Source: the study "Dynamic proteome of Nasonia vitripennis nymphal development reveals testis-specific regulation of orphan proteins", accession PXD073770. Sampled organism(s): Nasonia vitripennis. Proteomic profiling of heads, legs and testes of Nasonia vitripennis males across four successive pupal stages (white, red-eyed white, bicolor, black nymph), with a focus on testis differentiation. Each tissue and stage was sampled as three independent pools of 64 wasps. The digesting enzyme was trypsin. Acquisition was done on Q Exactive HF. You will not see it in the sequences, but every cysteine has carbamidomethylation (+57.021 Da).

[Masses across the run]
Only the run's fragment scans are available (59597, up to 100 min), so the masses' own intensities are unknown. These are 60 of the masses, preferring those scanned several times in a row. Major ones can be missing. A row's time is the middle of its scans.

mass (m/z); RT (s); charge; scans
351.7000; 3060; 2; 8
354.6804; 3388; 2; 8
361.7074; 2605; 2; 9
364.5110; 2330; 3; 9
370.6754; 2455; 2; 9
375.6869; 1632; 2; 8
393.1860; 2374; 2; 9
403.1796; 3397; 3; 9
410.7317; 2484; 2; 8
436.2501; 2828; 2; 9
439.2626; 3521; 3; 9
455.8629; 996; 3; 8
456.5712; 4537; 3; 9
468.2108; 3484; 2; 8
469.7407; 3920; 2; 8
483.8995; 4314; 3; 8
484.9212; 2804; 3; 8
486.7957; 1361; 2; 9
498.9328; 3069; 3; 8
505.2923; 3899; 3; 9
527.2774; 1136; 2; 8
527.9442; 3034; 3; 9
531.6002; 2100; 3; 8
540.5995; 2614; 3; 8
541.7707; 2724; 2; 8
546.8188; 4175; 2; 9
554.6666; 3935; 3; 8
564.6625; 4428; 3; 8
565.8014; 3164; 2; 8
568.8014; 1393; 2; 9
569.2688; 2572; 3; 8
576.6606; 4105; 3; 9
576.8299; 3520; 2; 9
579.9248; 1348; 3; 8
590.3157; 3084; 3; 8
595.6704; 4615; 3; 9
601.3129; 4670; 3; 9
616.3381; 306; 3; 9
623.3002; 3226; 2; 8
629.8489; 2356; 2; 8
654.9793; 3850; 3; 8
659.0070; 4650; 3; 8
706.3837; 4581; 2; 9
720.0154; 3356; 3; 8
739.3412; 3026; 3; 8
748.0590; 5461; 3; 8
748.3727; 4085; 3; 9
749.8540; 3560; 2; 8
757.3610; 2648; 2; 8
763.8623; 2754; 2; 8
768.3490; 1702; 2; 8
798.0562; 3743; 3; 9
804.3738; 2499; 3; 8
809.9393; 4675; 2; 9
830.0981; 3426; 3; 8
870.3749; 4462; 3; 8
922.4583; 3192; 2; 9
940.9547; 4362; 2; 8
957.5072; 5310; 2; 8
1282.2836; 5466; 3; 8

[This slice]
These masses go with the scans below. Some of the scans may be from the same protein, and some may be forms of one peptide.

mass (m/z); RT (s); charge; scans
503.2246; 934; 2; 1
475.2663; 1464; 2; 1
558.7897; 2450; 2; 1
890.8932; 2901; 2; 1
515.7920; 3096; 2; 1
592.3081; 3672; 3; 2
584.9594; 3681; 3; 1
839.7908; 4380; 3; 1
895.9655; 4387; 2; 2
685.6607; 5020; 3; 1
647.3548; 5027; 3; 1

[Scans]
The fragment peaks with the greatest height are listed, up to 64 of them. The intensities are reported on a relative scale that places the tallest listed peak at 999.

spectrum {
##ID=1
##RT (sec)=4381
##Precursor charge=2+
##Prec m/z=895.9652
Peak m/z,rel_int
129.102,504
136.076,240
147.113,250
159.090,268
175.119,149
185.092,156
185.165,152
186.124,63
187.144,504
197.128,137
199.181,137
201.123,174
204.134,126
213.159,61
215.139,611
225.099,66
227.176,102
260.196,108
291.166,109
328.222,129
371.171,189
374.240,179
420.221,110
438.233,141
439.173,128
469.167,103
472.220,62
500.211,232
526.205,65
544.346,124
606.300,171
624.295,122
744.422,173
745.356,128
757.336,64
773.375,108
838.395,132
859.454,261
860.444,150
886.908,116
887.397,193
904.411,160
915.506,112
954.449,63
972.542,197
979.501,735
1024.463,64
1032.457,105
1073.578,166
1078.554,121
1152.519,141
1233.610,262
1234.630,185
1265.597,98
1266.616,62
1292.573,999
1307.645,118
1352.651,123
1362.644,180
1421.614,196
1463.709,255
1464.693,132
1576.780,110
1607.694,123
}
Fragment annotation: 129.102 [y1-H2O] | 147.113 [y1] | 187.144 [a2] | 197.128 [b2-H2O] | 215.139 [b2] | 260.196 [y2] | 328.222 [b3] | 374.240 [y3] | 544.346 [y5] | 744.422 [y7] | 859.454 [y8] | 972.542 [y9] | 1073.578 [y10] | 1233.610 [y11] | 1362.644 [y12] | 1463.709 [y13] | 1576.780 [y14]
Best candidate: TLLTECTLDAEAVNLK
How sure: almost certain, 99%

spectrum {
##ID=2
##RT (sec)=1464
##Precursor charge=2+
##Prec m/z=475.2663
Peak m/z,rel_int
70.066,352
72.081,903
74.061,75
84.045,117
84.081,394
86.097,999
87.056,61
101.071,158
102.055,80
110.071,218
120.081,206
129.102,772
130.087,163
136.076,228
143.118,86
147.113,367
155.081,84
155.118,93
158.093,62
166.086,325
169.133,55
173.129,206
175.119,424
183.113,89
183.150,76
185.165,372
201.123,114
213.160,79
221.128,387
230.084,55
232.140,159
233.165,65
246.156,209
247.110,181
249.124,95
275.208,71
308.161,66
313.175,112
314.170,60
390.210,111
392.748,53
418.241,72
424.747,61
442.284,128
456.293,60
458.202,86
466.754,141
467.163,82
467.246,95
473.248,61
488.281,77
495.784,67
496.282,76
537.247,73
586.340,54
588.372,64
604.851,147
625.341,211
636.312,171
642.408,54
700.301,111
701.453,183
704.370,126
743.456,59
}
Fragment annotation: 70.066 [P immonium] | 84.045 [E-H2O immonium] | 86.097 [L/I immonium] | 87.056 [a1] | 102.055 [E immonium] | 110.071 [H immonium] | 158.093 [y1-NH3] | 175.119 [y1] | 246.156 [y2] | 308.161 [b3-NH3] | 313.175 [y5^2] | 314.170 [internal ELA] | 418.241 [y7^2] | 466.754 [precursor-NH3^2] | 488.281 [y4] | 625.341 [y5] | 704.370 [b6]
Best candidate: NPLHELAR
How sure: almost certain, 99%

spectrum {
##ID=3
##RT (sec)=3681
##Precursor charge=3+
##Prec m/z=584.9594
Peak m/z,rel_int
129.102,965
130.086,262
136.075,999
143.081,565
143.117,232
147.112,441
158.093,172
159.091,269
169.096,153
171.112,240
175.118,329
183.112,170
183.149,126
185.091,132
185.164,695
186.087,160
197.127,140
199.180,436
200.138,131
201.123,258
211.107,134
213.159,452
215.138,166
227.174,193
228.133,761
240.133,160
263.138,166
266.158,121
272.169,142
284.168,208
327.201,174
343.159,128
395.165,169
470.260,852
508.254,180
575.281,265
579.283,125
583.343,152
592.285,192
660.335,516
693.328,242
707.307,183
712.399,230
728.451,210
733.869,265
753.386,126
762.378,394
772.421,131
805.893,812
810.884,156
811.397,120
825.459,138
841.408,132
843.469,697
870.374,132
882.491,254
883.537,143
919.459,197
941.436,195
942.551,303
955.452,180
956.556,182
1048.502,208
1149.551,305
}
Fragment annotation: 129.102 [y1-H2O] | 130.086 [y1-NH3] | 143.081 [b2] | 147.112 [y1] | 575.281 [y9^2] | 579.283 [precursor-NH3^3] | 592.285 [y4] | 660.335 [y11^2] | 707.307 [y5] | 733.869 [y12^2] | 762.378 [y13^2] | 805.893 [y14^2] | 841.408 [y15^2] | 919.459 [y7] | 1048.502 [y8] | 1149.551 [y9]
Best candidate: AASGFGLTELVDRCEK
How sure: almost certain, 99%

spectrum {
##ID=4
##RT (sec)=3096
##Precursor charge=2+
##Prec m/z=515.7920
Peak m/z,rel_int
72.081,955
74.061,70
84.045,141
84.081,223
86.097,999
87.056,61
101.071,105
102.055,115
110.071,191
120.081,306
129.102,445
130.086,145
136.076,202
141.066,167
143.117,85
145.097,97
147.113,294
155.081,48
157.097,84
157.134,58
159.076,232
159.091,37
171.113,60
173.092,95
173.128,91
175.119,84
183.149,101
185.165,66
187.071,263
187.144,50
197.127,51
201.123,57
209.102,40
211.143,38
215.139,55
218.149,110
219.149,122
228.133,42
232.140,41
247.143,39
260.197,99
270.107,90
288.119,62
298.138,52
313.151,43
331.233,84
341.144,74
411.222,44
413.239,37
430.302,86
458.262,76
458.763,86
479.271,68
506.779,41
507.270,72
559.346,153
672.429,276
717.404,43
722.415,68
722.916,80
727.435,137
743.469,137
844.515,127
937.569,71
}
Fragment annotation: 72.081 [V immonium] | 74.061 [T immonium] | 84.045 [E-H2O immonium] | 84.081 [K-NH3 immonium] | 86.097 [L/I immonium] | 102.055 [E immonium] | 129.102 [y1-H2O] | 130.086 [y1-NH3] | 143.117 [internal VA-CO] | 145.097 [internal TA-CO] | 147.113 [y1] | 155.081 [internal TA-H2O] | 159.076 [a2] | 171.113 [internal VA] | 173.092 [internal TA] | 187.071 [b2] | 260.197 [y2] | 270.107 [b3-H2O] | 288.119 [b3] | 331.233 [y3] | 341.144 [b4-H2O] | 413.239 [internal ALEV] | 430.302 [y4] | 559.346 [y5] | 672.429 [y6] | 743.469 [y7] | 844.515 [y8]
Best candidate: GETALEVALK
How sure: almost certain, 99%

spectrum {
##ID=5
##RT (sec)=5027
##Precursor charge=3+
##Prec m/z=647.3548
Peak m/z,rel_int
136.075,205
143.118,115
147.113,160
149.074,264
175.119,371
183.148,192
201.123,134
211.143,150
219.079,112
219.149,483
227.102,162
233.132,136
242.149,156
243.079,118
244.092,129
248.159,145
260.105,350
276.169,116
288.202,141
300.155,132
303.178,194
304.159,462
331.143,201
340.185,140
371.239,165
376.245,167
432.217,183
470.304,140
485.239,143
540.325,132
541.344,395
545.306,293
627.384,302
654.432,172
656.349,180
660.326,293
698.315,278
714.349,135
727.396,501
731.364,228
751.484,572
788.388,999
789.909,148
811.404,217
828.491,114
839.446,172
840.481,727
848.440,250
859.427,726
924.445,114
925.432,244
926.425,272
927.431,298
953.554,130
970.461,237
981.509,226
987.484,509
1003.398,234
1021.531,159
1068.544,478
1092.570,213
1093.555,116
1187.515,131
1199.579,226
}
Fragment annotation: 175.119 [y1] | 227.102 [b2-NH3] | 244.092 [internal GAD] | 300.155 [internal ADL] | 303.178 [y2] | 432.217 [y3] | 485.239 [y9-H2O^2] | 545.306 [y4] | 656.349 [b6] | 660.326 [y5] | 714.349 [y6-NH3] | 727.396 [b7] | 731.364 [y6] | 788.388 [y7] | 840.481 [b8] | 859.427 [y8] | 953.554 [b9] | 970.461 [y9-NH3] | 987.484 [y9]
Best candidate: DKEVLAALIQAGADLEQR
How sure: almost certain, 99%
Probably co-isolated: MQAALDLMSGILHAADER (3+, m/z 647.99): 260.105 [b2] | 304.159 [y2] | 331.143 [b3] | 698.315 [y6] | 811.404 [y7] | 981.509 [y9] | 1068.544 [y10] | 1199.579 [y11]

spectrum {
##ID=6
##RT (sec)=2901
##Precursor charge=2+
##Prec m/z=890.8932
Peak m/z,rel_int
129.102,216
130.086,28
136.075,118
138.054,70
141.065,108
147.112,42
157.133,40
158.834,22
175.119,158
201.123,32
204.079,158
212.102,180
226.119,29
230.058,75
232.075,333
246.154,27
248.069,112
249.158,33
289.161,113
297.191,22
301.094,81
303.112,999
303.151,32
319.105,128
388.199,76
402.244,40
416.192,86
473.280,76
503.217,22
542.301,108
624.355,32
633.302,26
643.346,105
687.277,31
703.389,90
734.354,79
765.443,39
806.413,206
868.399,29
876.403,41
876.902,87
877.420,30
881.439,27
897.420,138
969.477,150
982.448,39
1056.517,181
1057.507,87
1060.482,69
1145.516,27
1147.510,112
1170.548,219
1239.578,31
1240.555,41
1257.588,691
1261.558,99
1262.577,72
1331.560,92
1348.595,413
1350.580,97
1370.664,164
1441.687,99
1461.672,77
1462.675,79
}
Fragment annotation: 136.075 [Y immonium] | 175.119 [y1] | 204.079 [a2] | 232.075 [b2] | 303.112 [b3] | 388.199 [a4] | 416.192 [b4] | 806.413 [y6] | 1147.510 [y9] | 1348.595 [y11-NH3] | 1461.672 [y12-NH3] | 1462.675 [y12-NH3 M+1]
Best candidate: CAALM(ox)AEPDELYPER
How sure: more likely than not, 75%

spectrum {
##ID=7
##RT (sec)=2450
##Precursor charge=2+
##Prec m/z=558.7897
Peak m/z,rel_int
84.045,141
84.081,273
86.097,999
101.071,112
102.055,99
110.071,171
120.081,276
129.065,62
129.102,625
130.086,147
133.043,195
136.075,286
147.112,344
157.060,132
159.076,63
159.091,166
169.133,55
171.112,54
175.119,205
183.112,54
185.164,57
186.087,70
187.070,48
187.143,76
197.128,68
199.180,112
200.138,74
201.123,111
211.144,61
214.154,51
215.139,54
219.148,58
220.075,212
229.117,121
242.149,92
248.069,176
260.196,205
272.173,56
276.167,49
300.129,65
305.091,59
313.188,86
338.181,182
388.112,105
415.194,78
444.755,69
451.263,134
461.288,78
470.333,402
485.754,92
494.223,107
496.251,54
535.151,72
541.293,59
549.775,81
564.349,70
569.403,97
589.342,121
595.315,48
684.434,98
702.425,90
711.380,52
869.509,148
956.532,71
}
Fragment annotation: 84.045 [Q-NH3 immonium] | 84.081 [K-NH3 immonium] | 86.097 [L/I immonium] | 101.071 [Q immonium] | 129.102 [y1-H2O] | 130.086 [y1-NH3] | 133.043 [a1] | 147.112 [y1] | 220.075 [a2] | 248.069 [b2] | 260.196 [y2] | 305.091 [b3] | 470.333 [y4] | 549.775 [precursor-H2O^2] | 569.403 [y5] | 684.434 [y6] | 869.509 [y8] | 956.532 [y9]
Best candidate: CSGQDVPILK
How sure: almost certain, 99%

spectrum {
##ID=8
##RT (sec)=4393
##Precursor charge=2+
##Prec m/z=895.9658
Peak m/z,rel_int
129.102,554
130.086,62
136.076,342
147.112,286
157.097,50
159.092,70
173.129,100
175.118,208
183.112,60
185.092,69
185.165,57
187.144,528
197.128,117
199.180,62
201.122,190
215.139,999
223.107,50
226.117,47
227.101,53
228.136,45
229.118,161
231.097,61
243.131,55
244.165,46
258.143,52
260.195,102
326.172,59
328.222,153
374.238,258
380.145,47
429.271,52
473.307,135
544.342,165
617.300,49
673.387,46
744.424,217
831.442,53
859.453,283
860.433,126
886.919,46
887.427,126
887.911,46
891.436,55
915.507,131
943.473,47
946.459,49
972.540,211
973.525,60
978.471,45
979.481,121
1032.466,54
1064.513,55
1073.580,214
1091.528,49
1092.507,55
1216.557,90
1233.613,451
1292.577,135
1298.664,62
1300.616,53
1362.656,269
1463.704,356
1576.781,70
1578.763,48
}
The same precursor as scan 1 and at about the same time. The peaks in common include scan 1's y7, y8, y9, y10, y11, y12, y13 and y14.
Fragment annotation: 129.102 [y1-H2O] | 130.086 [y1-NH3] | 147.112 [y1] | 187.144 [a2] | 197.128 [b2-H2O] | 201.122 [internal LD-CO] | 215.139 [b2] | 228.136 [internal NL] | 229.118 [internal LD] | 231.097 [internal TE] | 260.195 [y2] | 328.222 [b3] | 374.238 [y3] | 429.271 [b4] | 473.307 [y4] | 544.342 [y5] | 617.300 [y11^2] | 673.387 [y6] | 744.424 [y7] | 859.453 [y8] | 972.540 [y9] | 1073.580 [y10] | 1233.613 [y11] | 1300.616 [b12-H2O] | 1362.656 [y12] | 1463.704 [y13] | 1576.781 [y14]
Best candidate: TLLTECTLDAEAVNLK
How sure: almost certain, 99%

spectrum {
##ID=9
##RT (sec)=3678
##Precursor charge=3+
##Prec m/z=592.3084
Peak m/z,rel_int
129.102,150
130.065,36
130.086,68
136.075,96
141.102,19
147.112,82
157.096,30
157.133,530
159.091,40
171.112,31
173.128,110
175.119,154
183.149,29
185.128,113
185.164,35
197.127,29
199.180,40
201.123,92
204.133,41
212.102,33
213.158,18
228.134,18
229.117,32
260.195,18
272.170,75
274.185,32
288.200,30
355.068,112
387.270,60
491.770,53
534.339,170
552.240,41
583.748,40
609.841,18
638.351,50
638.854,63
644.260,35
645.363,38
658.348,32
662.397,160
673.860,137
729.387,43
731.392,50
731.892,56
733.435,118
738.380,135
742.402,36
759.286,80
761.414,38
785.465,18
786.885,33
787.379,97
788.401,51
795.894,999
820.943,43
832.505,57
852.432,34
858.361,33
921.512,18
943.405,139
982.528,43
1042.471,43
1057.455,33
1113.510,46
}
Fragment annotation: 157.133 [a2] | 171.112 [internal VA] | 175.119 [y1] | 185.128 [b2] | 185.164 [internal LV-CO] | 201.123 [internal ID-CO] | 213.158 [internal LV] | 229.117 [internal ID] | 274.185 [y2] | 387.270 [y3] | 534.339 [y4] | 645.363 [y5-NH3] | 662.397 [y5] | 673.860 [y11^2] | 729.387 [y12-H2O^2] | 733.435 [y6] | 738.380 [y12^2] | 786.885 [y13-H2O^2] | 787.379 [y13-NH3^2] | 795.894 [y13^2] | 832.505 [y7] | 852.432 [y14^2] | 943.405 [b8] | 1042.471 [b9] | 1113.510 [b10]
Best candidate: AIDENREDVAQFLVR
How sure: almost certain, 99%

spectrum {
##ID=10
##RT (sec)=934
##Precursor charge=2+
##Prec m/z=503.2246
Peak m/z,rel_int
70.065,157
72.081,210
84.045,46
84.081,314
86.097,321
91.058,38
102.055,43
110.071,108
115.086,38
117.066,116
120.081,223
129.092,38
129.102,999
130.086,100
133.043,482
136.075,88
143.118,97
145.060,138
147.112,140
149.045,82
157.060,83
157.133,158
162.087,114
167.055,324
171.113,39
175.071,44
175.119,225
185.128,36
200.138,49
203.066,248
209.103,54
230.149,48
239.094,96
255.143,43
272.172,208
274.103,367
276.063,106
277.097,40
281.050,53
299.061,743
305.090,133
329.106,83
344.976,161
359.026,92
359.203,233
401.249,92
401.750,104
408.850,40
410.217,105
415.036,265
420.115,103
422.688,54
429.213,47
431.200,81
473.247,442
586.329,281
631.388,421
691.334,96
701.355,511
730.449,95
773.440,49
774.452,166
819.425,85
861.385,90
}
Fragment annotation: 70.065 [P immonium] | 86.097 [L/I immonium] | 117.066 [a2] | 133.043 [C(cam) immonium] | 145.060 [b2] | 175.119 [y1] | 255.143 [y2-NH3] | 272.172 [y2] | 277.097 [a3] | 305.090 [b3] | 359.203 [y3] | 420.115 [b4] | 422.688 [y7-NH3^2] | 431.200 [y7^2] | 473.247 [y4] | 586.329 [y5] | 701.355 [y6] | 861.385 [y7]
Best candidate: SGCDLNSPR
How sure: almost certain, 99%

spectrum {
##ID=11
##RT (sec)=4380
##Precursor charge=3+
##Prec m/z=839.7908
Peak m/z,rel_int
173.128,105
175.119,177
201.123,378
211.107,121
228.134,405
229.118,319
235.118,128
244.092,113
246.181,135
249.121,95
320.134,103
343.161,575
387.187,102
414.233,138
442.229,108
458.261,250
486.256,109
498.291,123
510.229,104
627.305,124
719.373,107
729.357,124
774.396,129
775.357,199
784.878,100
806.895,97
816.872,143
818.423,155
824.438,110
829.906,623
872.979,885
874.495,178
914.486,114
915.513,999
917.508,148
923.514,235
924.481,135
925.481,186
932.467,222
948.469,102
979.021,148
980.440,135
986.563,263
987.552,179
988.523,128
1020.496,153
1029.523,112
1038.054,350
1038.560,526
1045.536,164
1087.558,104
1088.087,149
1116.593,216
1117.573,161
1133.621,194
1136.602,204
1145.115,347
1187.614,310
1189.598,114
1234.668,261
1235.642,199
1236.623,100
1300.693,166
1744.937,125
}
Fragment annotation: 173.128 [internal VT-CO] | 175.119 [y1] | 201.123 [internal VT] | 211.107 [b2-NH3] | 228.134 [b2] | 244.092 [internal QD] | 343.161 [b3] | 414.233 [a4] | 442.229 [b4] | 719.373 [y13^2] | 818.423 [y7] | 824.438 [y15^2] | 872.979 [y16^2] | 914.486 [y17-H2O^2] | 923.514 [y17^2] | 932.467 [y8] | 948.469 [b9-H2O] | 979.021 [y18-NH3^2] | 987.552 [y18^2] | 1038.054 [y19^2] | 1038.560 [y19^2 M+1] | 1045.536 [y9] | 1116.593 [y10] | 1136.602 [y21-NH3^2] | 1145.115 [y21^2] | 1187.614 [y11] | 1300.693 [y12] | 1744.937 [y16]
Best candidate: VQDVTQTPPLHLAAINGNEMLVR with an M+1 precursor
How sure: highly likely, 90%

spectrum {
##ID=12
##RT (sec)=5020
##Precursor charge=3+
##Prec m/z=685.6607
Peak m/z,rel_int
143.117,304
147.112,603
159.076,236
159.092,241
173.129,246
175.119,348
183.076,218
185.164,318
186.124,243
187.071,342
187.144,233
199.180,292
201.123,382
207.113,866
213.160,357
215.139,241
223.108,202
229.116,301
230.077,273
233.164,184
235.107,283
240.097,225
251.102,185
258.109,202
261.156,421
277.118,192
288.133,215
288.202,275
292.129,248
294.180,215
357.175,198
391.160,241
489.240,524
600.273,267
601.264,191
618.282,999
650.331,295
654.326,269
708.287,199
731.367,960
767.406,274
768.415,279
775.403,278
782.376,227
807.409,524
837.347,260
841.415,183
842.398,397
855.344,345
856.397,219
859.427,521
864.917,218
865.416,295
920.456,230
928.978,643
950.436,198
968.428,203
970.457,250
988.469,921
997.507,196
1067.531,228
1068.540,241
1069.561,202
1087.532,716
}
Fragment annotation: 147.112 [y1] | 159.076 [a2] | 185.164 [internal IV-CO] | 186.124 [y2-H2O] | 187.071 [b2] | 201.123 [internal VE-CO] | 207.113 [internal YA-CO] | 213.160 [internal IV] | 223.108 [internal SY-CO] | 229.116 [internal VE] | 235.107 [internal YA] | 240.097 [internal EQ-H2O] | 251.102 [internal SY] | 258.109 [internal EQ] | 261.156 [y3] | 277.118 [internal EF] | 357.175 [y7-H2O^2] | 489.240 [y5] | 600.273 [y6-H2O] | 601.264 [y6-NH3] | 618.282 [y6] | 708.287 [b7] | 731.367 [y7] | 837.347 [b8-H2O] | 841.415 [y8-H2O] | 842.398 [y8-NH3] | 855.344 [b8] | 859.427 [y8] | 950.436 [b9-H2O] | 968.428 [b9] | 970.457 [y9-H2O] | 988.469 [y9] | 1087.532 [y10]
Best candidate: ADSYAAEFIVEQLENNGGK
How sure: almost certain, 99%

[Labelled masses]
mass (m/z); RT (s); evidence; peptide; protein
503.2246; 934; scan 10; SGCDLNSPR; Ankyrin repeat and FYVE domain-containing protein 1 (A0A7M7IPU0)
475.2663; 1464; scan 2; NPLHELAR; Ankyrin repeat and FYVE domain-containing protein 1 (A0A7M7IPU0)
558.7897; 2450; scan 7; CSGQDVPILK; Ankyrin repeat and FYVE domain-containing protein 1 (A0A7M7IPU0)
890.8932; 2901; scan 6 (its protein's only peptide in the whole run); CAALM(ox)AEPDELYPER (uncertain); Ubiquitin carboxyl-terminal hydrolase MINDY (A0A7M7IS22), if the peptide is right (rests on one peptide)
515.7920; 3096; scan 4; GETALEVALK; Ankyrin repeat and FYVE domain-containing protein 1 (A0A7M7IPU0)
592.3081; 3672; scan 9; AIDENREDVAQFLVR; Ankyrin repeat and FYVE domain-containing protein 1 (A0A7M7IPU0)
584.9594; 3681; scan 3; AASGFGLTELVDRCEK; Ankyrin repeat and FYVE domain-containing protein 1 (A0A7M7IPU0)
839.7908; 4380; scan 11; VQDVTQTPPLHLAAINGNEMLVR with an M+1 precursor; Ankyrin repeat and FYVE domain-containing protein 1 (A0A7M7IPU0)
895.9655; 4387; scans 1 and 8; TLLTECTLDAEAVNLK; Ankyrin repeat and FYVE domain-containing protein 1 (A0A7M7IPU0)
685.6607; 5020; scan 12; ADSYAAEFIVEQLENNGGK; Ankyrin repeat and FYVE domain-containing protein 1 (A0A7M7IPU0)
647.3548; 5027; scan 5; DKEVLAALIQAGADLEQR; Ankyrin repeat and FYVE domain-containing protein 1 (A0A7M7IPU0)

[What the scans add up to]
- Scans 1, 2, 3, 4, 5, 7, 8, 9, 10, 11 and 12: 10 peptides of Ankyrin repeat and FYVE domain-containing protein 1 (100119128, A0A7M7IPU0). These scans cover residues 133-148, 248-257, 292-310, 567-584, 693-716, 862-884, 951-966, 969-976 and 1098-1107 of its 1129 residues.